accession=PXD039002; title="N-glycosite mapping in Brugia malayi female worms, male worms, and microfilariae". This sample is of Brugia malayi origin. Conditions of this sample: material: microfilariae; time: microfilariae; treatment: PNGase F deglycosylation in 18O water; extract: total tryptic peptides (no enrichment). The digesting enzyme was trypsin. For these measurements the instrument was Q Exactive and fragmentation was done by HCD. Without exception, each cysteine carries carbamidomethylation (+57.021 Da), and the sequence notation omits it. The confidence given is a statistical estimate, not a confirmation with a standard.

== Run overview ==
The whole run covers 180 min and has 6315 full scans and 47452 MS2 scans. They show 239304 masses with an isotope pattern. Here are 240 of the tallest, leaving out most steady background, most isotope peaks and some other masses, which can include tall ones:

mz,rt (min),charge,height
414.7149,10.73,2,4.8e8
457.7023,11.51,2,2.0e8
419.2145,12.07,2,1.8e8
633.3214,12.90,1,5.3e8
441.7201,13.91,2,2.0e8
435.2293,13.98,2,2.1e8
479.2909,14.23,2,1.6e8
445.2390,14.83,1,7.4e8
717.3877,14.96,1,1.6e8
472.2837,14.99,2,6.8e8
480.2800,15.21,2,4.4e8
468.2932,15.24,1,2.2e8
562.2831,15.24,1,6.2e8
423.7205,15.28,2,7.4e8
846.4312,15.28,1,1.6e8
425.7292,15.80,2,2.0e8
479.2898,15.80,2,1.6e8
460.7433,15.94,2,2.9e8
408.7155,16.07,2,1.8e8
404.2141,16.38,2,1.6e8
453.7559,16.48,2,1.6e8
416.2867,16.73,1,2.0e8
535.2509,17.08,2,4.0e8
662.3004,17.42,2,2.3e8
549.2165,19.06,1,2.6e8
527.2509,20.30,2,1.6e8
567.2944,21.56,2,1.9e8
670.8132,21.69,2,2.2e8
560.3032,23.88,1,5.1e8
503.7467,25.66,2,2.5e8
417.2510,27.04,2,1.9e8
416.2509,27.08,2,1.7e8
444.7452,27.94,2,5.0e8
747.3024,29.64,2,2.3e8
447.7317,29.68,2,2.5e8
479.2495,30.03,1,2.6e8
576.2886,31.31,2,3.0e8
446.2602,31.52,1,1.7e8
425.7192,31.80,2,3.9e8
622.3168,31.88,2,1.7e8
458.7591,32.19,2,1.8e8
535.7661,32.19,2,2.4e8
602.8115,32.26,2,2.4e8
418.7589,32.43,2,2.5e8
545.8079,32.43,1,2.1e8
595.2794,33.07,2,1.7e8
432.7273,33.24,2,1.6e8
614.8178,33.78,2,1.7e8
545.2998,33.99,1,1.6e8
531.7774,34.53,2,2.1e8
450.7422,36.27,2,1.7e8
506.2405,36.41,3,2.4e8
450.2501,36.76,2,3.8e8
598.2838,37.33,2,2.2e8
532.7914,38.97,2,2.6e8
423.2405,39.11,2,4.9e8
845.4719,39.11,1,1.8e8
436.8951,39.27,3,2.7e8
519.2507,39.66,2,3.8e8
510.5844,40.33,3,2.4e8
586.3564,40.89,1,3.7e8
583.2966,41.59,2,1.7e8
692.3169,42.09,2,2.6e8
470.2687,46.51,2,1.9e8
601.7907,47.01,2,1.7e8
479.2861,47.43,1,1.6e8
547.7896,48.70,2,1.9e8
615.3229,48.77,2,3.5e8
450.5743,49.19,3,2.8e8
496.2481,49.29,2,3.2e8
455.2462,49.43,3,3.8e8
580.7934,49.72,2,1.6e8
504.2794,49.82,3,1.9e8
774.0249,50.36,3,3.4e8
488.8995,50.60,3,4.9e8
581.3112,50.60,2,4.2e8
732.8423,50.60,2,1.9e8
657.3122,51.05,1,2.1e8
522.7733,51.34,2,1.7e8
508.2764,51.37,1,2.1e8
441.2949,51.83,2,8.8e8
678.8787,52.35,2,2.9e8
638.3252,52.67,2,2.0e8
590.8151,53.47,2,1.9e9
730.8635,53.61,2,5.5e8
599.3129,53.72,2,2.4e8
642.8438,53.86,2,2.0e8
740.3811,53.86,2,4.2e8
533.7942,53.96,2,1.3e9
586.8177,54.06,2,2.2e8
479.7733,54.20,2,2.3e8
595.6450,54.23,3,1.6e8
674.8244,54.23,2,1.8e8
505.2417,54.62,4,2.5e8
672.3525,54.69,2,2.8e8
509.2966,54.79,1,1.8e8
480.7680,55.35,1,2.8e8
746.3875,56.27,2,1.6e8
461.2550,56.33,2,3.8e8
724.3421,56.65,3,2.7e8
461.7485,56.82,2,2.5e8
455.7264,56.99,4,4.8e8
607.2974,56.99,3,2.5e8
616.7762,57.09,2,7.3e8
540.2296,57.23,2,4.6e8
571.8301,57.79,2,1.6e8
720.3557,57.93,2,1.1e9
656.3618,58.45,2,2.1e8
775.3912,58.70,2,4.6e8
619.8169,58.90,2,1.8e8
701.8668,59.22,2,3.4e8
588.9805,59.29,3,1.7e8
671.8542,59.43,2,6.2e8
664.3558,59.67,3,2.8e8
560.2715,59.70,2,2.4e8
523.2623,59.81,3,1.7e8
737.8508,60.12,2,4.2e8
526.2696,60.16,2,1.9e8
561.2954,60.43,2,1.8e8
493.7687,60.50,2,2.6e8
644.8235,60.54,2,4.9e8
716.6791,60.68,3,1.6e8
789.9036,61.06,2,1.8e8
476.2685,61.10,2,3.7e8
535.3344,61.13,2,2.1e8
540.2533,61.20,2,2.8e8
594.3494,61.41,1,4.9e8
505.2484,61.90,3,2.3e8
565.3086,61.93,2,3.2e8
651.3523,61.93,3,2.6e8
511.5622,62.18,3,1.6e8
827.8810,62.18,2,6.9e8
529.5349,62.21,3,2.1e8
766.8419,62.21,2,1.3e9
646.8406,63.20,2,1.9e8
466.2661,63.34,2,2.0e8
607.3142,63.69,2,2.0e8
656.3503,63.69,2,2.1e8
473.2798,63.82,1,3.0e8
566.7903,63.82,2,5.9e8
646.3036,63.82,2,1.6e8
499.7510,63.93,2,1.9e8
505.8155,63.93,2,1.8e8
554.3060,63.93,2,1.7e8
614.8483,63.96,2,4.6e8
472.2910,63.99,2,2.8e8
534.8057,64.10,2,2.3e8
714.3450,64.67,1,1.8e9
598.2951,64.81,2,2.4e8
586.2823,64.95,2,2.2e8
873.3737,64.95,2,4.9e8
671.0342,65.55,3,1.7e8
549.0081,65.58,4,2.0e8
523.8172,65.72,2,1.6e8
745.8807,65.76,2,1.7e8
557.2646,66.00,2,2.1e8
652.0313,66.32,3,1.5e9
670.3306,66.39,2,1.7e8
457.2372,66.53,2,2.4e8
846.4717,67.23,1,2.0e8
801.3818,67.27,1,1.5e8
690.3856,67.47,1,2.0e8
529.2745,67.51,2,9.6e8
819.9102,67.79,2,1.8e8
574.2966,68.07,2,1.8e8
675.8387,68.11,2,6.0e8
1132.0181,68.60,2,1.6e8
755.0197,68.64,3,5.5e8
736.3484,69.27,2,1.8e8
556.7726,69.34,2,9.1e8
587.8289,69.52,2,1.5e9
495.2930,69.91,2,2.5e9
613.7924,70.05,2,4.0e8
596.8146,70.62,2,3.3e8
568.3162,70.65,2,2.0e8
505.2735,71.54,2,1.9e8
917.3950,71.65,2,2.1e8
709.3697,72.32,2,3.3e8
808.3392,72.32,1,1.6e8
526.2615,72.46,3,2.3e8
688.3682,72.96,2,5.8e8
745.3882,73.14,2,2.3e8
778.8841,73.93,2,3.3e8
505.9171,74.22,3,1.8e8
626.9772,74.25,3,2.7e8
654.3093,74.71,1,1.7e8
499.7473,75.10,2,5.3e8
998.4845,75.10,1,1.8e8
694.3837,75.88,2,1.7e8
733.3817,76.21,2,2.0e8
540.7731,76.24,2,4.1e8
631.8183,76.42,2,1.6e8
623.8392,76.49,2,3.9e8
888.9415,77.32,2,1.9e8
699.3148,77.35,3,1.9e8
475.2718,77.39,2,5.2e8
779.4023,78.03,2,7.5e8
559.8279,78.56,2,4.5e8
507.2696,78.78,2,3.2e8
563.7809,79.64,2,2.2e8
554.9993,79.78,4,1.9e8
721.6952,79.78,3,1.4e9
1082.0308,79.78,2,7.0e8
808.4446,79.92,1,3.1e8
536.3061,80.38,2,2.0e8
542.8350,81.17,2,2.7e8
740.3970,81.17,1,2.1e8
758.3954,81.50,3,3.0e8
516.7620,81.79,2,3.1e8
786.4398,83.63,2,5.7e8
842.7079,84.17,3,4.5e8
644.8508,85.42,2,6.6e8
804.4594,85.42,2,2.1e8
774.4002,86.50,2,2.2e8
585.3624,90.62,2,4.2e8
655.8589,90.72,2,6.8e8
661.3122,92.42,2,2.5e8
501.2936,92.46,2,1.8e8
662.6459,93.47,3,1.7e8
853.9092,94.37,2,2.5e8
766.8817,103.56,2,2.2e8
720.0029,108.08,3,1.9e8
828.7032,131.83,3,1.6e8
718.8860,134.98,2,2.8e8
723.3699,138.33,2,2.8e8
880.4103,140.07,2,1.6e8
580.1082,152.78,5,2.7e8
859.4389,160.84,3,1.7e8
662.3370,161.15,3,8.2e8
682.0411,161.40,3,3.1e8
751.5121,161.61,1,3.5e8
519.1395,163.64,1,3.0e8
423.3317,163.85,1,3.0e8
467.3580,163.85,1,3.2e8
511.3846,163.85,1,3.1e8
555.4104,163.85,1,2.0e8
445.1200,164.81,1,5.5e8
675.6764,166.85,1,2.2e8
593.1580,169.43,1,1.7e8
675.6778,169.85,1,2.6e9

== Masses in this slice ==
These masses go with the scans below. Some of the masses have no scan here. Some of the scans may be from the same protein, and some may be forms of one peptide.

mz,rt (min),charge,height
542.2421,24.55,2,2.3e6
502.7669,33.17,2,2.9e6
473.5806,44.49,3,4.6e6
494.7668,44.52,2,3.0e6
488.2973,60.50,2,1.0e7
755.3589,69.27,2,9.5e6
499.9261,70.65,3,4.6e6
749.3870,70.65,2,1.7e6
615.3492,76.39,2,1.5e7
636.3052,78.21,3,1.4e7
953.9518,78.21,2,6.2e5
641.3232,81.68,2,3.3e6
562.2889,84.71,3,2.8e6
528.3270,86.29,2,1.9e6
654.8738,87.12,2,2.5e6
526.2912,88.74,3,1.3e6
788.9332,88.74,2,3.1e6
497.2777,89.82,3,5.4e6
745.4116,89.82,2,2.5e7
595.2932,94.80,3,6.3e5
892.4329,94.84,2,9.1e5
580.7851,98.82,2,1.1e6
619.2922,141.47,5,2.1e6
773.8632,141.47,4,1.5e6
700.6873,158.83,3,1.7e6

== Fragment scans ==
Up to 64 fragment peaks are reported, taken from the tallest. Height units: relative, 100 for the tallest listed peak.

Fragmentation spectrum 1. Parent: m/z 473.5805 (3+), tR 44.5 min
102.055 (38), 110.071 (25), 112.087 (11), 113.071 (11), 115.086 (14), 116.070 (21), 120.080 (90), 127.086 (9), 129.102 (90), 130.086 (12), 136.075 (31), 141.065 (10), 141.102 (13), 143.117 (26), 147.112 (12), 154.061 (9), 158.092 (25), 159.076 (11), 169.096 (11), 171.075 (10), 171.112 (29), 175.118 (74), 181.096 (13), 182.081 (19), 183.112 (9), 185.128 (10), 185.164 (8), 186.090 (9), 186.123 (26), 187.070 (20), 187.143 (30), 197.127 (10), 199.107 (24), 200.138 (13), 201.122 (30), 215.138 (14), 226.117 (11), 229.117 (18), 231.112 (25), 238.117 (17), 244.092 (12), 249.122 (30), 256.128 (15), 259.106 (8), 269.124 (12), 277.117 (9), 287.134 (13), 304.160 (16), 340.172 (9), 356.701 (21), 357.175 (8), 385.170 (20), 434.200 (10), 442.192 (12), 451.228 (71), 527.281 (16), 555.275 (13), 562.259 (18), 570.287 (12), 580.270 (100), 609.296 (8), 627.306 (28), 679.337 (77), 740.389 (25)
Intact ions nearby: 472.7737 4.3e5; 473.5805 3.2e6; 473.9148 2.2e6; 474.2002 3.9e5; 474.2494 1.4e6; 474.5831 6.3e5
Explained peaks:
| m/z | ion |
|---|---|
| 175.118 | y1 |
| 304.160 | y2 |
| 451.228 | y3 |
| 226.117 | y3 2+ |
| 580.270 | y4 |
| 679.337 | y5 |
| 340.172 | y5 2+ |
| 186.123 | b2 |
| 570.287 | b6 |
| 627.306 | b7 |
| 740.389 | b8 |
| 158.092 | y1-NH3 |
| 287.134 | y2-NH3 |
| 434.200 | y3-NH3 |
| 562.259 | y4-H2O |
| 169.096 | b2-NH3 |
| 609.296 | b7-H2O |
| 141.065 | int TG-H2O |
| 143.117 | int GI-CO |
| 159.076 | int TG |
| 171.112 | int GI |
| 181.096 | int PT-H2O |
| 187.070 | int GE |
| 199.107 | int PT |
| 201.122 | int VE-CO |
| 229.117 | int VE |
| 238.117 | int PTG-H2O |
| 244.092 | int GEG |
| 249.122 | int EF-CO |
| 256.128 | int PTG |
| 259.106 | int EF-H2O |
| 277.117 | int EF |
| 357.175 | int GEGI |
| 385.170 | int PTGE |
| 442.192 | int PTGEG |
| 555.275 | int PTGEGI |
| 102.055 | Imm-E |
| 112.087 | Imm-R-NH3 |
| 120.080 | Imm-F |
Assignment: GKPTGEGIVEFER (99%)
From: Bm3567, isoform e (Bm3567, A0A1I9G6L9)

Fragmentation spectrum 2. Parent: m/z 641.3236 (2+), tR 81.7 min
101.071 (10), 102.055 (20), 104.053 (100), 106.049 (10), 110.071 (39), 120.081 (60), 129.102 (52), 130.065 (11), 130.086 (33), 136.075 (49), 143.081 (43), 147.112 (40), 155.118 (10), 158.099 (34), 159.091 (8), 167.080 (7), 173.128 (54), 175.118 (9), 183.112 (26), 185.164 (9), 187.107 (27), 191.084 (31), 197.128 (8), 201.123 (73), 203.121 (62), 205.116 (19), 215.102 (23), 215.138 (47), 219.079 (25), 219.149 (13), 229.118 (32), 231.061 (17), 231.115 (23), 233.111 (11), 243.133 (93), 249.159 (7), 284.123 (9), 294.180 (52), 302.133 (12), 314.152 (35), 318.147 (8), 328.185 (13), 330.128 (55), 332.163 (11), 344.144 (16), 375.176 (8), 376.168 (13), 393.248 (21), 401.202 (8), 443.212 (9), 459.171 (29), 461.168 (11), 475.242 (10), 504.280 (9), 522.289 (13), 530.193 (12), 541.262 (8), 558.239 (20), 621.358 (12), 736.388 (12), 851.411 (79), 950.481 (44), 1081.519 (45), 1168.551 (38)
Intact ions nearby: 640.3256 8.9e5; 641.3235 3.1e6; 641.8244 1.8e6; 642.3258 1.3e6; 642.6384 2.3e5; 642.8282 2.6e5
Explained peaks:
| m/z | ion |
|---|---|
| 147.112 | y1 |
| 294.180 | y2 |
| 393.248 | y3 |
| 522.289 | y4 |
| 621.358 | y5 |
| 736.388 | y6 |
| 851.411 | y7 |
| 950.481 | y8 |
| 1081.519 | y9 |
| 541.262 | y9 2+ |
| 1168.551 | y10 |
| 201.123 | b2 |
| 332.163 | b3 |
| 129.102 | y1-H2O |
| 130.086 | y1-NH3 |
| 504.280 | y4-H2O |
| 183.112 | b2-H2O |
| 314.152 | b3-H2O |
| 173.128 | a2 |
| 187.107 | int VD-CO |
| 191.084 | int SM-CO |
| 203.121 | int MV-CO |
| 215.102 | int VD |
| 219.079 | int SM |
| 229.118 | int VE |
| 231.061 | int DD |
| 231.115 | int MV |
| 318.147 | int SMV |
| 328.185 | int VEV |
| 330.128 | int VDD |
| 344.144 | int DVE |
| 443.212 | int DVEV |
| 459.171 | int DDVE |
| 461.168 | int MVDD |
| 102.055 | Imm-E |
| 104.053 | Imm-M |
| 120.081 | Imm-F |
Assignment: ISMVDDVEVFK (99%)
From: BMA-XPO-1 (bma-xpo-1, A0A0H5S453)

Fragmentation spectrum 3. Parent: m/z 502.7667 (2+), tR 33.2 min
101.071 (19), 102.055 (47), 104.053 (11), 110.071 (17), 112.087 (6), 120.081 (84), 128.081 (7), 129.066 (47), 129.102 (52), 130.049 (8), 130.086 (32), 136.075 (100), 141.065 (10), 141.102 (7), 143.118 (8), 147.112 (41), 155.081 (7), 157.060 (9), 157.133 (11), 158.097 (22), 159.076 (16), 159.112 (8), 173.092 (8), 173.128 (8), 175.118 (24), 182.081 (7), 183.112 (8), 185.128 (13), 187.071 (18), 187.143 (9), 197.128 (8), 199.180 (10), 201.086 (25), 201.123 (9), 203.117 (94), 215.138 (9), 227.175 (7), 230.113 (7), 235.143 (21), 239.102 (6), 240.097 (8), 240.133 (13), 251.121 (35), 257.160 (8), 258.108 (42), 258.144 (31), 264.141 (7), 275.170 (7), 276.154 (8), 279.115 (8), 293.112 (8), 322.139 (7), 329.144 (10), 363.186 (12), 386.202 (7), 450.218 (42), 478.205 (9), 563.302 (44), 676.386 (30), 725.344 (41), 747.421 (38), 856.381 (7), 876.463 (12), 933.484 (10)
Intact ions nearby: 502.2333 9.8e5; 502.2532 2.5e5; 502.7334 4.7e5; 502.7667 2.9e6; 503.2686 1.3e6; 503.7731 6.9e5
Explained peaks:
| m/z | ion |
|---|---|
| 147.112 | y1 |
| 276.154 | y2 |
| 363.186 | y3 |
| 450.218 | y4 |
| 563.302 | y5 |
| 676.386 | y6 |
| 747.421 | y7 |
| 876.463 | y8 |
| 933.484 | y9 |
| 129.066 | b2 |
| 258.108 | b3 |
| 329.144 | b4 |
| 129.102 | y1-H2O |
| 130.086 | y1-NH3 |
| 258.144 | y2-H2O |
| 240.097 | b3-H2O |
| 101.071 | a2 |
| 230.113 | a3 |
| 102.055 | Imm-E |
Assignment: AGEALLSSEK (99%)
From: BMA-XPO-1 (bma-xpo-1, A0A0H5S453)

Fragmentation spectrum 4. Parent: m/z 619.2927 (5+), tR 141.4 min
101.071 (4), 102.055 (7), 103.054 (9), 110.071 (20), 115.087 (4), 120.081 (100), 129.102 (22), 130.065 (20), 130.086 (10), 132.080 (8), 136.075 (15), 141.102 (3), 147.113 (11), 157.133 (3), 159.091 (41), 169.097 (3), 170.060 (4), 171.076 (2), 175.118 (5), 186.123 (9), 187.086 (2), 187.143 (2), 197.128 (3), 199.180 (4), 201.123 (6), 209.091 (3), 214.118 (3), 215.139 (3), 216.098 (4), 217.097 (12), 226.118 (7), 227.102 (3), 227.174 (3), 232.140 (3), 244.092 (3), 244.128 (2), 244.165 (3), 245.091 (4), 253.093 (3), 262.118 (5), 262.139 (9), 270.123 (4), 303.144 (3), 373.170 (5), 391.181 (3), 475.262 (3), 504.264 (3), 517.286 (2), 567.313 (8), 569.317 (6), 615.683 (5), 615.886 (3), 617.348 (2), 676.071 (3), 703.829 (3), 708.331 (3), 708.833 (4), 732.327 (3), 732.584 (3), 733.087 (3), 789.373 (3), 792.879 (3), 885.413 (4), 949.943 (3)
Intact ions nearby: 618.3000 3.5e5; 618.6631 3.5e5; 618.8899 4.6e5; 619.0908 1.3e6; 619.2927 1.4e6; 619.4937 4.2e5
Explained peaks:
| m/z | ion |
|---|---|
| 147.113 | y1 |
| 262.139 | y2 |
| 391.181 | y3 |
| 504.264 | y4 |
| 617.348 | y5 |
| 885.413 | y14 2+ |
| 949.943 | y15 2+ |
| 262.118 | b2 |
| 129.102 | y1-H2O |
| 130.086 | y1-NH3 |
| 244.128 | y2-H2O |
| 373.170 | y3-H2O |
| 187.086 | y3-H2O 2+ |
| 245.091 | b2-NH3 |
| 789.373 | b6-H2O |
| 199.180 | int LL-CO |
| 216.098 | int NE-CO |
| 226.118 | int PQ |
| 227.174 | int LL |
| 244.092 | int NE |
| 253.093 | int DH |
| 101.071 | Imm-Q |
| 102.055 | Imm-E |
| 110.071 | Imm-H |
| 120.081 | Imm-F |
| 136.075 | Imm-Y |
| 159.091 | Imm-W |
Assignment: FNEYRPQWAEWDDLKDHQDLLEDK selected as M+2 (90%)
From: 26S proteasome non-ATPase regulatory subunit 13 (bma-rpn-9, A0A0H5S6A6)

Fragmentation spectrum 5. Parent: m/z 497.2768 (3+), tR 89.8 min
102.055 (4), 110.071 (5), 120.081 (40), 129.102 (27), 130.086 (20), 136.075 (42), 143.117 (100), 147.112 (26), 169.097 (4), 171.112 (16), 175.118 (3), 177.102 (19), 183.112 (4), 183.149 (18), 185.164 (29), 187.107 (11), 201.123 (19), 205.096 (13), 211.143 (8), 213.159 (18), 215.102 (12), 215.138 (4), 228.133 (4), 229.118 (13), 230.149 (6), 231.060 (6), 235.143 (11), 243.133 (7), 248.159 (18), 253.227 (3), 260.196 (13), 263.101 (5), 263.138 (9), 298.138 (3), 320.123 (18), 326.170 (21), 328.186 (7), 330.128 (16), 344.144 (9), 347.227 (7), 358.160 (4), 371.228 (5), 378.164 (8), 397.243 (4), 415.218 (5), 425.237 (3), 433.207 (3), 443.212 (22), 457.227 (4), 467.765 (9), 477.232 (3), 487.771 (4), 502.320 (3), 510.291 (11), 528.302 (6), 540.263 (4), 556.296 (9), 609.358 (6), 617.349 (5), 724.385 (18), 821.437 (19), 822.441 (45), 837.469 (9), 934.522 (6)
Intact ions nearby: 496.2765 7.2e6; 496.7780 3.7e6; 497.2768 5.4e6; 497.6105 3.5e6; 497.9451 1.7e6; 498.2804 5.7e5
Explained peaks:
| m/z | ion |
|---|---|
| 147.112 | y1 |
| 248.159 | y2 |
| 347.227 | y3 |
| 510.291 | y4 |
| 609.358 | y5 |
| 724.385 | y6 |
| 837.469 | y7 |
| 934.522 | y8 |
| 467.765 | y8 2+ |
| 213.159 | b2 |
| 328.186 | b3 |
| 443.212 | b4 |
| 556.296 | b5 |
| 129.102 | y1-H2O |
| 130.086 | y1-NH3 |
| 230.149 | y2-H2O |
| 185.164 | a2 |
| 415.218 | a4 |
| 528.302 | a5 |
| 326.170 | int DIP |
| 330.128 | int VDD |
| 344.144 | int DDI |
| 378.164 | int DVY |
| 425.237 | int PLDV |
| 477.232 | int DVYV |
| 136.075 | Imm-Y |
Assignment: IVDDIPLDVYVTK (99%)
From: Bm7191 (Bm7191, A0A0I9NBN2)
Likely also present: GIGFDLEIK/2 at m/z 496.28, with b2 171.112, b3 228.133, y2 260.196, y4 502.320, y5 617.349, y7 821.437

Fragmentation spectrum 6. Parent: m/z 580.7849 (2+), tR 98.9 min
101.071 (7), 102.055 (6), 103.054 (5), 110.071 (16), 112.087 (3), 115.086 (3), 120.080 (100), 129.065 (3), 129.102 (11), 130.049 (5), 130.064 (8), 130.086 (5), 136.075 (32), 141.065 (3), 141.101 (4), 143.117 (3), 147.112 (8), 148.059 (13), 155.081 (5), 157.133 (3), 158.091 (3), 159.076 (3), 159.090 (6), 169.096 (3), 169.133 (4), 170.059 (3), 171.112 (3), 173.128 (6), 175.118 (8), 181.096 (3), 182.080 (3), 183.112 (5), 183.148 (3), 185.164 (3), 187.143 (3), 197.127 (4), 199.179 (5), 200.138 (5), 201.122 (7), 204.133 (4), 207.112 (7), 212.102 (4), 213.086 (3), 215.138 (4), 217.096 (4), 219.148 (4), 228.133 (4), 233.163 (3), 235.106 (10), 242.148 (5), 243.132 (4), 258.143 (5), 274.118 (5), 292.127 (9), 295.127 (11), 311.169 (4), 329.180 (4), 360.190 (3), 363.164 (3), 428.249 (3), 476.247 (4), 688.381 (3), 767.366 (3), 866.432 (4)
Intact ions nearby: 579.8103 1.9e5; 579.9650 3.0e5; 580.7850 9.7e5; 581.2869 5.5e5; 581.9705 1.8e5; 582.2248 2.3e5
Explained peaks:
| m/z | ion |
|---|---|
| 148.059 | y1 |
| 295.127 | y2 |
| 235.106 | b2 |
| 292.127 | b3 |
| 476.247 | b5 |
| 767.366 | b7 |
| 866.432 | b8 |
| 130.049 | y1-H2O |
| 217.096 | b2-H2O |
| 274.118 | b3-H2O |
| 207.112 | a2 |
| 143.117 | int GL-CO |
| 171.112 | int GL |
| 200.138 | int QV-CO |
| 228.133 | int QV |
| 242.148 | int GLA |
| 258.143 | int SGL |
| 329.180 | int SGLA |
| 363.164 | int AYQ |
| 101.071 | Imm-Q |
| 102.055 | Imm-E |
| 120.080 | Imm-F |
| 136.075 | Imm-Y |
Assignment: FSGLAYQVFE (99%)
From: Bm7191 (Bm7191, A0A0I9NBN2)

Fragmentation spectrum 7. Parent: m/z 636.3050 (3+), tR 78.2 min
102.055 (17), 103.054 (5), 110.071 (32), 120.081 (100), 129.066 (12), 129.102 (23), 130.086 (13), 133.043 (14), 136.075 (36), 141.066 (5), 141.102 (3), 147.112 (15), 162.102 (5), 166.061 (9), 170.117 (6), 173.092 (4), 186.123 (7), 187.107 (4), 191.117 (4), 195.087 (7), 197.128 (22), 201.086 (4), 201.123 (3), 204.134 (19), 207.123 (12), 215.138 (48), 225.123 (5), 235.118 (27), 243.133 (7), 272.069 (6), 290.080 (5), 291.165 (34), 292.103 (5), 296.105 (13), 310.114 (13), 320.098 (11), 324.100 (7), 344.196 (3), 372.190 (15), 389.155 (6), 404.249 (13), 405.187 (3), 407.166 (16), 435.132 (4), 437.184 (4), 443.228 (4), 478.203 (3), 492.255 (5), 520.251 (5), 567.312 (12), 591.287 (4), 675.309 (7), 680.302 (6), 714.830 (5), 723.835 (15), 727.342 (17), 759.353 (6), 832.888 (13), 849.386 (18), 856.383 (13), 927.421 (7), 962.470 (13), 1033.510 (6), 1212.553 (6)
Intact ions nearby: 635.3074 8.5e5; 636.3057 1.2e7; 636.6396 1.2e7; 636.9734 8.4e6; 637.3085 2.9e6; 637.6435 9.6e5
Explained peaks:
| m/z | ion |
|---|---|
| 147.112 | y1 |
| 204.134 | y2 |
| 291.165 | y3 |
| 404.249 | y4 |
| 567.312 | y5 |
| 727.342 | y6 |
| 856.383 | y7 |
| 927.421 | y8 |
| 1212.553 | y11 |
| 675.309 | y12 2+ |
| 723.835 | y13 2+ |
| 759.353 | y14 2+ |
| 832.888 | y15 2+ |
| 243.133 | b2 |
| 129.102 | y1-H2O |
| 130.086 | y1-NH3 |
| 186.123 | y2-H2O |
| 187.107 | y2-NH3 |
| 714.830 | y13-H2O 2+ |
| 225.123 | b2-H2O |
| 372.190 | b3-H2O |
| 443.228 | b4-H2O |
| 849.386 | b8-H2O |
| 962.470 | b9-H2O |
| 1033.510 | b10-H2O |
| 102.055 | a1 |
| 215.138 | a2 |
| 173.092 | int AE-CO |
| 195.087 | int HG |
| 201.086 | int AE |
| 201.123 | int LS |
| 207.123 | int PH-CO |
| 235.118 | int PH |
| 272.069 | int EC-H2O |
| 290.080 | int EC |
| 296.105 | int CY-CO |
| 310.114 | int HGD |
| 324.100 | int CY |
| 407.166 | int PHGD |
| 437.184 | int CYL |
| 520.251 | int PHGDI |
| 591.287 | int PHGDIA |
| 110.071 | Imm-H |
| 120.081 | Imm-F |
| 133.043 | Imm-C(cam) |
| 136.075 | Imm-Y |
Assignment: ELFAPHGDIAECYLSGK (99%)
From: Bm3567, isoform e (Bm3567, A0A1I9G6L9)

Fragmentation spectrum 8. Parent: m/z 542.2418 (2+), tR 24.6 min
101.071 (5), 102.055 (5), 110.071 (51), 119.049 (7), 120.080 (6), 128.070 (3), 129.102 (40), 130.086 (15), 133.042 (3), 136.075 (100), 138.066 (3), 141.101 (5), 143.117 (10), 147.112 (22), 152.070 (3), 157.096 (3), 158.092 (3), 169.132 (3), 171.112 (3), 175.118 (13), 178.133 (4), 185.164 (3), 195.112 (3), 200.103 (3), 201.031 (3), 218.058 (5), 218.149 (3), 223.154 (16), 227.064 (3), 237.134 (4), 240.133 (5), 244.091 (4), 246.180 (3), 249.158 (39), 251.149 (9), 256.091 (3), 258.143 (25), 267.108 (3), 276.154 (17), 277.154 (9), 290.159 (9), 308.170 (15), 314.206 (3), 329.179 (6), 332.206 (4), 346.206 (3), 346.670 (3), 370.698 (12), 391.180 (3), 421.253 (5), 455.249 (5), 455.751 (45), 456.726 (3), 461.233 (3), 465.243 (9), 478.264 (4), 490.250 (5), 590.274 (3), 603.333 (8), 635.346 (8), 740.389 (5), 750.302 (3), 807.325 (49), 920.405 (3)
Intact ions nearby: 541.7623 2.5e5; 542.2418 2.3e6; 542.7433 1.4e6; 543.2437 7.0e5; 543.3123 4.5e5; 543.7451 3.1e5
Explained peaks:
| m/z | ion |
|---|---|
| 147.112 | y1 |
| 218.149 | y2 |
| 346.206 | y3 |
| 461.233 | y4 |
| 590.274 | y5 |
| 750.302 | y6 |
| 807.325 | y7 |
| 920.405 | y8 |
| 277.154 | b2 |
| 129.102 | y1-H2O |
| 130.086 | y1-NH3 |
| 329.179 | y3-NH3 |
| 249.158 | a2 |
| 101.071 | Imm-Q |
| 102.055 | Imm-E |
| 133.042 | Imm-C(cam) |
| 136.075 | Imm-Y |
Assignment: YLGCEDQAK (99%)
From: 26S proteasome non-ATPase regulatory subunit 13 (bma-rpn-9, A0A0H5S6A6)

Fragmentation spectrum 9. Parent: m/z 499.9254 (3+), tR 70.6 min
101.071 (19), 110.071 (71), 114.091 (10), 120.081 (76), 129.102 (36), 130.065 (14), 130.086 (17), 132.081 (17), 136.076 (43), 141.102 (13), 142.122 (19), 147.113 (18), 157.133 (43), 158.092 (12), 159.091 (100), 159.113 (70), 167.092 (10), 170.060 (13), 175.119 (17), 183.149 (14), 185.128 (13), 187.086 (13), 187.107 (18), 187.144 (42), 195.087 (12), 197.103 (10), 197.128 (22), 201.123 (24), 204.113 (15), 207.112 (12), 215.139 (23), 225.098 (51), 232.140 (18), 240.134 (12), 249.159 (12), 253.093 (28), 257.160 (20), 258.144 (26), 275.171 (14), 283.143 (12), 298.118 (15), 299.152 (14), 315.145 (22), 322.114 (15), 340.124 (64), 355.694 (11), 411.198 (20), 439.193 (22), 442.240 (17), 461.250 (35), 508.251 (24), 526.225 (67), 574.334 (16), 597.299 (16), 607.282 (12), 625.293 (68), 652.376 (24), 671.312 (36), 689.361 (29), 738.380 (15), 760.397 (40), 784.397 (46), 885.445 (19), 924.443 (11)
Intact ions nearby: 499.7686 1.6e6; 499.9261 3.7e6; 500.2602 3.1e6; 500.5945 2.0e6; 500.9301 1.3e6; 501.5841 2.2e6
Explained peaks:
| m/z | ion |
|---|---|
| 147.113 | y1 |
| 275.171 | y2 |
| 461.250 | y3 |
| 574.334 | y4 |
| 689.361 | y5 |
| 760.397 | y6 |
| 187.107 | b2 |
| 411.198 | b4 |
| 526.225 | b5 |
| 625.293 | b6 |
| 738.380 | b7 |
| 924.443 | b9 |
| 129.102 | y1-H2O |
| 130.086 | y1-NH3 |
| 257.160 | y2-H2O |
| 258.144 | y2-NH3 |
| 607.282 | b6-H2O |
| 159.113 | a2 |
| 597.299 | a6 |
| 322.114 | int SHD-H2O |
| 340.124 | int SHD |
| 439.193 | int VSHD |
| 101.071 | Imm-Q |
| 110.071 | Imm-H |
| 159.091 | Imm-W |
Assignment: SVSHDVIADIWQK (90%)
From: 26S proteasome non-ATPase regulatory subunit 13 (bma-rpn-9, A0A0H5S6A6)

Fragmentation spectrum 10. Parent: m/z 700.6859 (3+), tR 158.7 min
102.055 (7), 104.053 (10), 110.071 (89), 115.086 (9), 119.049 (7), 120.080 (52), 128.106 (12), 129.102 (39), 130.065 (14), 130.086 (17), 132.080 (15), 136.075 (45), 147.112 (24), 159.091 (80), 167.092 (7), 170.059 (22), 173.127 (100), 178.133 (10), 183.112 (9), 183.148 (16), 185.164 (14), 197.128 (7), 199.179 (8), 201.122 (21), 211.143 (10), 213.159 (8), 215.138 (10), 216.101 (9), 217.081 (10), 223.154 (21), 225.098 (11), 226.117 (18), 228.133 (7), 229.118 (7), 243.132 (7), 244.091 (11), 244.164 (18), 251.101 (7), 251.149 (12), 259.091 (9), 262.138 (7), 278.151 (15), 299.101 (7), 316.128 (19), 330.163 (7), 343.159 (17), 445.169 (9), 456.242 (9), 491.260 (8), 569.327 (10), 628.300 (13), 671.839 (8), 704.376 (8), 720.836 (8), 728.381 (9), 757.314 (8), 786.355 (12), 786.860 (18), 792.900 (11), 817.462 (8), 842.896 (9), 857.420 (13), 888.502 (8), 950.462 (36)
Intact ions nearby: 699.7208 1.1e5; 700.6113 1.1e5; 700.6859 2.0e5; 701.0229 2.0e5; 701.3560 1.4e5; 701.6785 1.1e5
Explained peaks:
| m/z | ion |
|---|---|
| 147.112 | y1 |
| 278.151 | y2 |
| 491.260 | y4 |
| 671.839 | y12 2+ |
| 728.381 | y13 2+ |
| 792.900 | y14 2+ |
| 857.420 | y15 2+ |
| 950.462 | y16 2+ |
| 201.122 | b2 |
| 129.102 | y1-H2O |
| 130.086 | y1-NH3 |
| 183.112 | b2-H2O |
| 173.127 | a2 |
| 215.138 | int EI-CO |
| 225.098 | int SH |
| 228.133 | int IN |
| 229.118 | int DI |
| 243.132 | int EI |
| 244.091 | int QD |
| 259.091 | int EE |
| 316.128 | int WE |
| 343.159 | int DIN |
| 445.169 | int WEE |
| 102.055 | Imm-E |
| 104.053 | Imm-M |
| 110.071 | Imm-H |
| 159.091 | Imm-W |
Assignment: SIWEEIISHASQDINVMK (90%)
From: BMA-XPO-1 (bma-xpo-1, A0A0H5S453)

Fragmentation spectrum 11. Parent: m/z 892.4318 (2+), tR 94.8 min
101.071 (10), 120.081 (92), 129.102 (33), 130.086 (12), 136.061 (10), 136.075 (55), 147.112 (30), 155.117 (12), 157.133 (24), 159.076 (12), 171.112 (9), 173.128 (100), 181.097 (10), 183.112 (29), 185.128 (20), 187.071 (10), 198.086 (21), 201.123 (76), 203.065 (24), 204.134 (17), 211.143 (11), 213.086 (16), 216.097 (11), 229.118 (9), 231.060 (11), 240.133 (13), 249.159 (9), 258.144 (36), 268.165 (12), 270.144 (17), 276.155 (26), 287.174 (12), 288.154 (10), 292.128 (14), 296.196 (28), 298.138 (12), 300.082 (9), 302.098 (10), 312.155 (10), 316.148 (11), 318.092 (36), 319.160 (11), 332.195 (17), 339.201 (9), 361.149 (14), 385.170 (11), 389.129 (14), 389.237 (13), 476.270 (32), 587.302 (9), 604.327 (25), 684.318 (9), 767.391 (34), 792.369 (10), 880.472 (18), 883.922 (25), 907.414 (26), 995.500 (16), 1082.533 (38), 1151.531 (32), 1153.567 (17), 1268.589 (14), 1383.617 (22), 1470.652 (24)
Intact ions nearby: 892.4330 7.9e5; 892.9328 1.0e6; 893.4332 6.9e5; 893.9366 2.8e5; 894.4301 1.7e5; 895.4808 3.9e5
Explained peaks:
| m/z | ion |
|---|---|
| 147.112 | y1 |
| 276.155 | y2 |
| 389.237 | y3 |
| 476.270 | y4 |
| 604.327 | y5 |
| 767.391 | y6 |
| 880.472 | y7 |
| 995.500 | y8 |
| 1082.533 | y9 |
| 1153.567 | y10 |
| 1268.589 | y11 |
| 1383.617 | y12 |
| 1470.652 | y13 |
| 792.369 | y14 2+ |
| 201.123 | b2 |
| 129.102 | y1-H2O |
| 130.086 | y1-NH3 |
| 258.144 | y2-H2O |
| 587.302 | y5-NH3 |
| 183.112 | b2-H2O |
| 296.196 | b3-H2O |
| 684.318 | b7-H2O |
| 173.128 | a2 |
| 883.922 | parent-NH3 2+ |
| 159.076 | int AS |
| 187.071 | int DA |
| 198.086 | int QS-H2O |
| 203.065 | int SD |
| 216.097 | int QS |
| 229.118 | int DL |
| 231.060 | int DD |
| 270.144 | int SLS-H2O |
| 288.154 | int SLS |
| 292.128 | int YQ |
| 298.138 | int LSD-H2O |
| 300.082 | int SDD-H2O |
| 302.098 | int DDA |
| 316.148 | int LSD |
| 318.092 | int SDD |
| 389.129 | int SDDA |
| 101.071 | Imm-Q |
| 136.075 | Imm-Y |
Assignment: LSLSDDASDLYQSIEK (99%)
From: Bifunctional aminoacyl-tRNA synthetase, putative (Bma-pars-1.1, A0A0K0JKQ8)

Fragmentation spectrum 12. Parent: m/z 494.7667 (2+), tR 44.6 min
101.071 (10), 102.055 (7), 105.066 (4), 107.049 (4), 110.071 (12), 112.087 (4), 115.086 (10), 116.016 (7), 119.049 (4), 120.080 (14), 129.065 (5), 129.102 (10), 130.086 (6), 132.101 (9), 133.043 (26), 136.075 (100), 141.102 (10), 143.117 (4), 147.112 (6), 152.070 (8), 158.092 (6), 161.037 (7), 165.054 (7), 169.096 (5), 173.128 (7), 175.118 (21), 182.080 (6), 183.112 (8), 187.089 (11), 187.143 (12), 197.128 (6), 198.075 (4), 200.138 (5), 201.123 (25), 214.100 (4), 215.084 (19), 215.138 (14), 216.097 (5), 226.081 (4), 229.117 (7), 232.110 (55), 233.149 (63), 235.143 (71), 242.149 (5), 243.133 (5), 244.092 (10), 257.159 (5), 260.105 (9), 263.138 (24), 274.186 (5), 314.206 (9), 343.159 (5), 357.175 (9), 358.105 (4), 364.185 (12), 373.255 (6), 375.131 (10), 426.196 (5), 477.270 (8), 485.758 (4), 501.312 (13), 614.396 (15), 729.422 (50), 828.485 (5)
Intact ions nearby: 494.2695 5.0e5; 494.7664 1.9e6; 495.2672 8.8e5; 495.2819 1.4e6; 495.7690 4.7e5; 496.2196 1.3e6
Explained peaks:
| m/z | ion |
|---|---|
| 175.118 | y1 |
| 274.186 | y2 |
| 373.255 | y3 |
| 501.312 | y4 |
| 614.396 | y5 |
| 729.422 | y6 |
| 828.485 | y7 |
| 260.105 | b2 |
| 375.131 | b3 |
| 158.092 | y1-NH3 |
| 257.159 | y2-NH3 |
| 133.043 | a1 |
| 232.110 | a2 |
| 485.758 | parent-H2O 2+ |
| 357.175 | int DIQ |
| 101.071 | Imm-Q |
| 112.087 | Imm-R-NH3 |
Assignment: CVDIQVVR (99%)
From: 26S proteasome non-ATPase regulatory subunit 13 (bma-rpn-9, A0A0H5S6A6)

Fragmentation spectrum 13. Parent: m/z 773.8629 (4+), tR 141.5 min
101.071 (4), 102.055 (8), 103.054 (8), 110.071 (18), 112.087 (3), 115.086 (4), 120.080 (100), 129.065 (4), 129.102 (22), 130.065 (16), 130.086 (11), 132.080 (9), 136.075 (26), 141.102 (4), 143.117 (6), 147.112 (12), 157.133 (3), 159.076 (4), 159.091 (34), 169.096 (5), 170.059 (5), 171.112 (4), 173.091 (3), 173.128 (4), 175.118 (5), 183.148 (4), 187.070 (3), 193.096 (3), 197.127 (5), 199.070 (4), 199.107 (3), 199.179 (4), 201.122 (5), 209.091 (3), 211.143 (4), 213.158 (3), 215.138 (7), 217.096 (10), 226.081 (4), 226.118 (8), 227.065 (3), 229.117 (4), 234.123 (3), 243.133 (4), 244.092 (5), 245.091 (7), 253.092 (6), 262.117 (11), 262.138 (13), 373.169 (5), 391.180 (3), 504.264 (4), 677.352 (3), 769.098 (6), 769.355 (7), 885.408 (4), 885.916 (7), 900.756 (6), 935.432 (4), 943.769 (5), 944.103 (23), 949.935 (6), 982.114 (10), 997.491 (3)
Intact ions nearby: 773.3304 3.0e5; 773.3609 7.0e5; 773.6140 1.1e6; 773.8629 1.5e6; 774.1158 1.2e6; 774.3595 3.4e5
Explained peaks:
| m/z | ion |
|---|---|
| 147.112 | y1 |
| 262.138 | y2 |
| 391.180 | y3 |
| 504.264 | y4 |
| 997.491 | y8 |
| 677.352 | y11 2+ |
| 885.408 | y14 2+ |
| 949.935 | y15 2+ |
| 262.117 | b2 |
| 935.432 | b7 |
| 900.756 | b21 3+ |
| 943.769 | b22 3+ |
| 982.114 | b23 3+ |
| 129.102 | y1-H2O |
| 130.086 | y1-NH3 |
| 373.169 | y3-H2O |
| 245.091 | b2-NH3 |
| 234.123 | a2 |
| 769.098 | parent-NH3 4+ |
| 201.122 | int DL-CO |
| 215.138 | int LE-CO |
| 226.081 | int NE-H2O |
| 226.118 | int PQ |
| 229.117 | int DL |
| 243.133 | int LE |
| 244.092 | int NE |
| 253.092 | int DH |
| 101.071 | Imm-Q |
| 102.055 | Imm-E |
| 110.071 | Imm-H |
| 112.087 | Imm-R-NH3 |
| 120.080 | Imm-F |
| 136.075 | Imm-Y |
| 159.091 | Imm-W |
| 769.355 | parent-NH3 4+ 13C |
| 885.916 | y14 2+ 13C |
| 944.103 | b22 3+ 13C |
Assignment: FNEYRPQWAEWDDLKDHQDLLEDK selected as M+2 (90%)
From: 26S proteasome non-ATPase regulatory subunit 13 (bma-rpn-9, A0A0H5S6A6)

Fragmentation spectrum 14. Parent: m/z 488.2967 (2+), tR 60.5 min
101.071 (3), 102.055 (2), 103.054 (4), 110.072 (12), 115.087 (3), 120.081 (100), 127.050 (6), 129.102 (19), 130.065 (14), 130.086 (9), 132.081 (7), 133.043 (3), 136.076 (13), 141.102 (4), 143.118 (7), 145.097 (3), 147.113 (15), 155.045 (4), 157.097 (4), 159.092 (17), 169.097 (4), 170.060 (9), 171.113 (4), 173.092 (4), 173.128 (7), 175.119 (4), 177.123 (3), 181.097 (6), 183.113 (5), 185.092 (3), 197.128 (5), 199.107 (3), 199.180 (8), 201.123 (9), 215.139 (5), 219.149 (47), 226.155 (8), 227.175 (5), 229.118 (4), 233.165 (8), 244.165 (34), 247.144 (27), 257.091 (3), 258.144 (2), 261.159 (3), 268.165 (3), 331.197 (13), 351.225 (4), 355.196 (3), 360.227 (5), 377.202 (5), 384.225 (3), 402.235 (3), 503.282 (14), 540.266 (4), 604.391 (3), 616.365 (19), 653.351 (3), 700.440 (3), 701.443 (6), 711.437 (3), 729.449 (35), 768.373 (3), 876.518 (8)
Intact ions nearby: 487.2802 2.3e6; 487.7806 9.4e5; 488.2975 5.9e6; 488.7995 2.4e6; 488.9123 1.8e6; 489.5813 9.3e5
Explained peaks:
| m/z | ion |
|---|---|
| 147.113 | y1 |
| 244.165 | y2 |
| 331.197 | y3 |
| 402.235 | y4 |
| 503.282 | y5 |
| 616.365 | y6 |
| 729.449 | y7 |
| 876.518 | y8 |
| 247.144 | b2 |
| 360.227 | b3 |
| 129.102 | y1-H2O |
| 130.086 | y1-NH3 |
| 226.155 | y2-H2O |
| 384.225 | y4-H2O |
| 711.437 | y7-H2O |
| 219.149 | a2 |
| 145.097 | int TA-CO |
| 157.097 | int SP-CO |
| 173.092 | int TA |
| 185.092 | int SP |
| 197.128 | int LT-H2O |
| 199.180 | int LL-CO |
| 215.139 | int LT |
| 227.175 | int LL |
| 233.165 | int FL-CO |
| 261.159 | int FL |
| 120.081 | Imm-F |
Assignment: VFLLTASPK (99%)
From: Bm3567, isoform e (Bm3567, A0A1I9G6L9)

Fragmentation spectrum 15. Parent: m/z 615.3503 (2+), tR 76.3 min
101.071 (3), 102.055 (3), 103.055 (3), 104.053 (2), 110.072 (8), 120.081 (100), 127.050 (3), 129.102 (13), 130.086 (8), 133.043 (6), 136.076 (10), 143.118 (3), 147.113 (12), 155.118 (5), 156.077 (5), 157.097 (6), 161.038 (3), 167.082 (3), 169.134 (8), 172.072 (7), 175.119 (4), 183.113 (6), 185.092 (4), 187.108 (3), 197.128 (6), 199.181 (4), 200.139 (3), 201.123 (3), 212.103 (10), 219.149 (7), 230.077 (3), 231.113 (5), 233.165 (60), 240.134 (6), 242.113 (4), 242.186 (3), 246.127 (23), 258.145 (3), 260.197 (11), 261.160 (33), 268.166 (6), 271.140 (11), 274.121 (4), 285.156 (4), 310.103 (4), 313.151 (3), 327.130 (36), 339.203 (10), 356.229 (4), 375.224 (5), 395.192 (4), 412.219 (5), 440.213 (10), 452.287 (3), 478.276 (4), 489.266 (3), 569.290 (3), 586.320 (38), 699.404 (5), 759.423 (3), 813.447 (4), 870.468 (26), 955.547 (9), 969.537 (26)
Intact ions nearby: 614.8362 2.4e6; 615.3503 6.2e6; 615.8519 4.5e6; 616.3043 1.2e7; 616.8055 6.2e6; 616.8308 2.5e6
Explained peaks:
| m/z | ion |
|---|---|
| 147.113 | y1 |
| 260.197 | y2 |
| 375.224 | y3 |
| 489.266 | y4 |
| 586.320 | y5 |
| 699.404 | y6 |
| 813.447 | y7 |
| 870.468 | y8 |
| 969.537 | y9 |
| 261.160 | b2 |
| 129.102 | y1-H2O |
| 130.086 | y1-NH3 |
| 242.186 | y2-H2O |
| 569.290 | y5-NH3 |
| 233.165 | a2 |
| 157.097 | int VG |
| 172.072 | int GN |
| 212.103 | int PN |
| 230.077 | int ND |
| 271.140 | int VGN |
| 285.156 | int GNL |
| 327.130 | int PND |
| 440.213 | int LPND |
| 120.081 | Imm-F |
Assignment: LFVGNLPNDLK (99%)
From: Bm3567, isoform e (Bm3567, A0A1I9G6L9)

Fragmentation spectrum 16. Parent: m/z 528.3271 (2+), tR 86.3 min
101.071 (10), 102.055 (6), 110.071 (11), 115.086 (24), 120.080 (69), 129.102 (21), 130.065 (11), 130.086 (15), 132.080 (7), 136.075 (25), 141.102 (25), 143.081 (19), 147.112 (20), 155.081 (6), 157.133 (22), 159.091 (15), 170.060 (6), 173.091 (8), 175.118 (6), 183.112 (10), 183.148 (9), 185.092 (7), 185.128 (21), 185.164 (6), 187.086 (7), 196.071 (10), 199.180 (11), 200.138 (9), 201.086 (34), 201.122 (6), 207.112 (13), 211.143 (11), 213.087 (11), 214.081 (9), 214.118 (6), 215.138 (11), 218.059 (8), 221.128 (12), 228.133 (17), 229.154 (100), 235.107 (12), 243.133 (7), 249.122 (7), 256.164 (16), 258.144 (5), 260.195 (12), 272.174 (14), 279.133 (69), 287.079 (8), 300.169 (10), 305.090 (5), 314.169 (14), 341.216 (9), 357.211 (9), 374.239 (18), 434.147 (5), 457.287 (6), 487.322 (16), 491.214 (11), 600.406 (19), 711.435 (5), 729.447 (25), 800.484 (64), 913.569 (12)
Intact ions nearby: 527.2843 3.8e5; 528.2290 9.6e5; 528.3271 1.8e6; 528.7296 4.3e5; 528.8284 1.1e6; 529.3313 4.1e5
Explained peaks:
| m/z | ion |
|---|---|
| 147.112 | y1 |
| 260.195 | y2 |
| 374.239 | y3 |
| 487.322 | y4 |
| 600.406 | y5 |
| 729.447 | y6 |
| 800.484 | y7 |
| 913.569 | y8 |
| 457.287 | y8 2+ |
| 143.081 | b2 |
| 256.164 | b3 |
| 129.102 | y1-H2O |
| 130.086 | y1-NH3 |
| 357.211 | y3-NH3 |
| 711.435 | y6-H2O |
| 115.086 | a2 |
| 314.169 | int IAE |
| 341.216 | int LLN |
| 102.055 | Imm-E |
Assignment: AAIAELLNLK (99%)
From: Bifunctional aminoacyl-tRNA synthetase, putative (Bma-pars-1.1, A0A0K0JKQ8)

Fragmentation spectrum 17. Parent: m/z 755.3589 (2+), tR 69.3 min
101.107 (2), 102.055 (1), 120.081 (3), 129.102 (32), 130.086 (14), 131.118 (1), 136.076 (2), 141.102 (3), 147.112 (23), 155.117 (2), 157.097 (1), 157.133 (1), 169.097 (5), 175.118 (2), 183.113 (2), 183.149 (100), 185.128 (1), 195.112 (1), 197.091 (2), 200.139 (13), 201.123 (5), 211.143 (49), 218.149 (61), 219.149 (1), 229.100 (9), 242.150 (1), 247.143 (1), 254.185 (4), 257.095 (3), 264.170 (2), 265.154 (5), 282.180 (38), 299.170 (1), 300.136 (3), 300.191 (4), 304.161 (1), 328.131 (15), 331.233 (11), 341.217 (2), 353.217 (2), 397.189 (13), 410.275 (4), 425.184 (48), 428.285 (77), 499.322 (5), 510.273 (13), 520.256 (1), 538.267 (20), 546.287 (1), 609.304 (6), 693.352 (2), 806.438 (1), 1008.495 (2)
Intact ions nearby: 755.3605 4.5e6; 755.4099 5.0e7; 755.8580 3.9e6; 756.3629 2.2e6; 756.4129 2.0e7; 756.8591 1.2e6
Explained peaks:
| m/z | ion |
|---|---|
| 175.118 | y1 |
| 304.161 | y2 |
| 546.287 | y4 |
| 693.352 | y5 |
| 806.438 | y6 |
| 1008.495 | y8 |
| 157.097 | b2 |
| 129.102 | a2 |
| 102.055 | Imm-E |
| 120.081 | Imm-F |
Assignment: VGEDTSDLFIEER (90%)
From: BMA-XPO-1 (bma-xpo-1, A0A0H5S453)

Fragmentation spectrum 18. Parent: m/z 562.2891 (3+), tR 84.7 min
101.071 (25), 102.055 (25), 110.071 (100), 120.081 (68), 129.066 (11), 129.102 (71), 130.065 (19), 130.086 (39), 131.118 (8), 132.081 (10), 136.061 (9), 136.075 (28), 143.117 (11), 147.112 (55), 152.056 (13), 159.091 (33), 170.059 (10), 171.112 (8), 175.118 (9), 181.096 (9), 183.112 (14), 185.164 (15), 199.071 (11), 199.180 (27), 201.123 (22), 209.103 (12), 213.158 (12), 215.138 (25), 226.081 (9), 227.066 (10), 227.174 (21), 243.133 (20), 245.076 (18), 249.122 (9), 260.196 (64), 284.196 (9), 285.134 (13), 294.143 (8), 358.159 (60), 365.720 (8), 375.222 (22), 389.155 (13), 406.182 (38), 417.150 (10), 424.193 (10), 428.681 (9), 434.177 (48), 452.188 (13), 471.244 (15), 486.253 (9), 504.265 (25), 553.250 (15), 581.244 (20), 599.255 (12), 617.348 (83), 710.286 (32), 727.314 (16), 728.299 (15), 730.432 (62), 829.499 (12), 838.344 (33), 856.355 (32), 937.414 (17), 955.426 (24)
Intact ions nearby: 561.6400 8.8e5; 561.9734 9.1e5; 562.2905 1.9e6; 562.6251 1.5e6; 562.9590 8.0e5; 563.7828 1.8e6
Explained peaks:
| m/z | ion |
|---|---|
| 147.112 | y1 |
| 260.196 | y2 |
| 375.222 | y3 |
| 504.265 | y4 |
| 617.348 | y5 |
| 730.432 | y6 |
| 365.720 | y6 2+ |
| 829.499 | y7 |
| 452.188 | b4 |
| 599.255 | b5 |
| 728.299 | b6 |
| 856.355 | b7 |
| 428.681 | b7 2+ |
| 955.426 | b8 |
| 129.102 | y1-H2O |
| 130.086 | y1-NH3 |
| 486.253 | y4-H2O |
| 226.081 | b2-H2O |
| 227.066 | b2-NH3 |
| 434.177 | b4-H2O |
| 581.244 | b5-H2O |
| 710.286 | b6-H2O |
| 838.344 | b7-H2O |
| 937.414 | b8-H2O |
| 102.055 | a1 |
| 424.193 | a4 |
| 185.164 | int VI-CO |
| 199.180 | int IL-CO |
| 209.103 | int AH |
| 213.158 | int VI |
| 215.138 | int LE-CO |
| 227.174 | int IL |
| 243.133 | int LE |
| 245.076 | int ED |
| 285.134 | int HF |
| 358.159 | int LED |
| 471.244 | int ILED |
| 101.071 | Imm-Q |
| 110.071 | Imm-H |
| 120.081 | Imm-F |
Assignment: ENAHFEQVILEDLK (99%)
From: Bifunctional aminoacyl-tRNA synthetase, putative (Bma-pars-1.1, A0A0K0JKQ8)

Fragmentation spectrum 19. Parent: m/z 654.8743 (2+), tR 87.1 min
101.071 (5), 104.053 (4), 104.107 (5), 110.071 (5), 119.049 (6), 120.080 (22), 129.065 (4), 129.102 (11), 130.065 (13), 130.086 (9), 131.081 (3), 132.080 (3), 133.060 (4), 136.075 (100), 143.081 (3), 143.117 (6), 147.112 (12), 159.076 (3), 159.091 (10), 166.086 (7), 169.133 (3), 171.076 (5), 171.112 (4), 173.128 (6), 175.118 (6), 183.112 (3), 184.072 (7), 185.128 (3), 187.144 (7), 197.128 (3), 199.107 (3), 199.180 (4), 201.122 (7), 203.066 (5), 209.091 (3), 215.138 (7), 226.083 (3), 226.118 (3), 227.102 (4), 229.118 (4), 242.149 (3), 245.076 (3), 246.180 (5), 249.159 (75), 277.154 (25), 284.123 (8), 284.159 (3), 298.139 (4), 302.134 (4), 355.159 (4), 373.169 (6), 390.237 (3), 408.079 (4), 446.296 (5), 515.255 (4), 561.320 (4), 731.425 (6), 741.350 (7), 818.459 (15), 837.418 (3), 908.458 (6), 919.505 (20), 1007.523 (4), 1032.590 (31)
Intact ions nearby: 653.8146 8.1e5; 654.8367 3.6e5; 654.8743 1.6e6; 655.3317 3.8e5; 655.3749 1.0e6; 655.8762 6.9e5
Explained peaks:
| m/z | ion |
|---|---|
| 147.112 | y1 |
| 246.180 | y2 |
| 446.296 | y4 |
| 561.320 | y5 |
| 731.425 | y7 |
| 818.459 | y8 |
| 919.505 | y9 |
| 1032.590 | y10 |
| 277.154 | b2 |
| 390.237 | b3 |
| 129.102 | y1-H2O |
| 130.086 | y1-NH3 |
| 249.159 | a2 |
| 143.117 | int GL-CO |
| 171.112 | int GL |
| 173.128 | int SI-CO |
| 183.112 | int SI-H2O |
| 187.144 | int LT-CO |
| 197.128 | int LT-H2O |
| 201.122 | int SI |
| 203.066 | int DS |
| 215.138 | int LT |
| 229.118 | int LD |
| 373.169 | int SGLD |
| 136.075 | Imm-Y |
Assignment: YILTSGLDSIVK (99%)
From: Cleavage stimulation factor 50 kDa subunit (Bma-cpf-1, A0A0K0JBA9)

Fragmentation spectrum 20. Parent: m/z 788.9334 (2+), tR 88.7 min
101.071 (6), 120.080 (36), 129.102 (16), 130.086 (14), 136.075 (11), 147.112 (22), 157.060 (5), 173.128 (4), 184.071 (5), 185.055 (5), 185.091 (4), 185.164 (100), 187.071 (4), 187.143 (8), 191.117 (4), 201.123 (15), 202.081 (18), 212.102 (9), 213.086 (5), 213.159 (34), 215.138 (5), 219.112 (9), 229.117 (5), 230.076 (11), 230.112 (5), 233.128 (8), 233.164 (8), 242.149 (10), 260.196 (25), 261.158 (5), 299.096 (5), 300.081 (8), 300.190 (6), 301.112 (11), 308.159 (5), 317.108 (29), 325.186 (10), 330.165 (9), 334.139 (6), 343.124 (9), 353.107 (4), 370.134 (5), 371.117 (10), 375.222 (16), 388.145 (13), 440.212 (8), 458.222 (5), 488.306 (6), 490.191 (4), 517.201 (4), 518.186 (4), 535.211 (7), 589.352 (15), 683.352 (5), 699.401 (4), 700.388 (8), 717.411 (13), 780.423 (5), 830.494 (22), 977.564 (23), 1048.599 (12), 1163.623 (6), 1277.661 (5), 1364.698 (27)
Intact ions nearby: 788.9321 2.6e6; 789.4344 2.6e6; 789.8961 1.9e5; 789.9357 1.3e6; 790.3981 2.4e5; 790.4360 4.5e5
Explained peaks:
| m/z | ion |
|---|---|
| 147.112 | y1 |
| 260.196 | y2 |
| 375.222 | y3 |
| 488.306 | y4 |
| 589.352 | y5 |
| 717.411 | y6 |
| 830.494 | y7 |
| 977.564 | y8 |
| 1048.599 | y9 |
| 1163.623 | y10 |
| 1277.661 | y11 |
| 1364.698 | y12 |
| 213.159 | b2 |
| 300.190 | b3 |
| 129.102 | y1-H2O |
| 130.086 | y1-NH3 |
| 699.401 | y6-H2O |
| 700.388 | y6-NH3 |
| 185.164 | a2 |
| 780.423 | parent-NH3 2+ |
| 173.128 | int IS-CO |
| 184.071 | int SN-H2O |
| 187.071 | int DA |
| 187.143 | int TI-CO |
| 191.117 | int AF-CO |
| 201.123 | int IS |
| 202.081 | int SN |
| 212.102 | int QT-H2O |
| 215.138 | int TI |
| 219.112 | int AF |
| 229.117 | int ID |
| 230.076 | int ND |
| 230.112 | int QT |
| 233.164 | int FI-CO |
| 242.149 | int IQ |
| 261.158 | int FI |
| 299.096 | int SND-H2O |
| 301.112 | int NDA |
| 317.108 | int SND |
| 330.165 | int TID |
| 334.139 | int DAF |
| 388.145 | int SNDA |
| 458.222 | int QTID |
| 101.071 | Imm-Q |
| 120.080 | Imm-F |
Assignment: VISNDAFIQTIDLK (99%)
From: 26S proteasome non-ATPase regulatory subunit 13 (bma-rpn-9, A0A0H5S6A6)

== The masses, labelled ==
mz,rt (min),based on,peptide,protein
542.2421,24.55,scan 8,YLGCEDQAK,bma-rpn-9
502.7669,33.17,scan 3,AGEALLSSEK,bma-xpo-1
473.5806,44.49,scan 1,GKPTGEGIVEFER,"Bm3567, isoform e (A0A1I9G6L9)"
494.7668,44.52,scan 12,CVDIQVVR,bma-rpn-9
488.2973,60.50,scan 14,VFLLTASPK,"Bm3567, isoform e (A0A1I9G6L9)"
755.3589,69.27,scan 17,VGEDTSDLFIEER,bma-xpo-1
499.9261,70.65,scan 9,SVSHDVIADIWQK,bma-rpn-9
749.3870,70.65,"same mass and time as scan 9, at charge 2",SVSHDVIADIWQK,bma-rpn-9
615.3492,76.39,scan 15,LFVGNLPNDLK,"Bm3567, isoform e (A0A1I9G6L9)"
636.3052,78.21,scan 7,ELFAPHGDIAECYLSGK,"Bm3567, isoform e (A0A1I9G6L9)"
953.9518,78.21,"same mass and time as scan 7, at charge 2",ELFAPHGDIAECYLSGK,"Bm3567, isoform e (A0A1I9G6L9)"
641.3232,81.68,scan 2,ISMVDDVEVFK,bma-xpo-1
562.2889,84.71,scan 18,ENAHFEQVILEDLK,Bma-pars-1.1
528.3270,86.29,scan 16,AAIAELLNLK,Bma-pars-1.1
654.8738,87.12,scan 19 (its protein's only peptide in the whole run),YILTSGLDSIVK,Bma-cpf-1 (rests on one peptide)
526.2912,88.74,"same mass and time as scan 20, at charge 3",VISNDAFIQTIDLK,bma-rpn-9
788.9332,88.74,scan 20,VISNDAFIQTIDLK,bma-rpn-9
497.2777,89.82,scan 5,IVDDIPLDVYVTK,Bm7191 (A0A0I9NBN2)
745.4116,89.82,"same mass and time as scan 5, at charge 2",IVDDIPLDVYVTK,Bm7191 (A0A0I9NBN2)
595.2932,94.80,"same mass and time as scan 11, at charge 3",LSLSDDASDLYQSIEK,Bma-pars-1.1
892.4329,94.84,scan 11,LSLSDDASDLYQSIEK,Bma-pars-1.1
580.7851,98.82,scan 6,FSGLAYQVFE,Bm7191 (A0A0I9NBN2)
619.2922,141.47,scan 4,FNEYRPQWAEWDDLKDHQDLLEDK selected as M+2,bma-rpn-9
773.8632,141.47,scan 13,FNEYRPQWAEWDDLKDHQDLLEDK selected as M+2,bma-rpn-9
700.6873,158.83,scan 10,SIWEEIISHASQDINVMK,bma-xpo-1

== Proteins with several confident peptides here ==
- Scans 1, 7, 14 and 15: 4 peptides of Bm3567, isoform e (Bm3567, A0A1I9G6L9). These scans cover residues 130-140, 146-162, 238-250 and 265-273 of its 581 residues.
- Scans 2, 3, 10 and 17: 4 peptides of BMA-XPO-1 (bma-xpo-1, A0A0H5S453). These scans cover residues 10-19, 366-376, 674-691 and 1038-1050 of its 1080 residues.
- Scans 4, 8, 9, 12, 13 and 20: 5 peptides of 26S proteasome non-ATPase regulatory subunit 13 (bma-rpn-9, A0A0H5S6A6). These scans cover residues 14-26, 46-59, 136-143, 190-198 and 259-282 of its 389 residues.
- Scans 5 and 6: 2 peptides of Bm7191 (Bm7191, A0A0I9NBN2). These scans cover residues 375-387 and 632-641 of its 641 residues.
- Scans 11, 16 and 18: 3 peptides of Bifunctional aminoacyl-tRNA synthetase, putative (Bma-pars-1.1, A0A0K0JKQ8). These scans cover residues 280-293, 831-846 and 934-943 of its 1576 residues.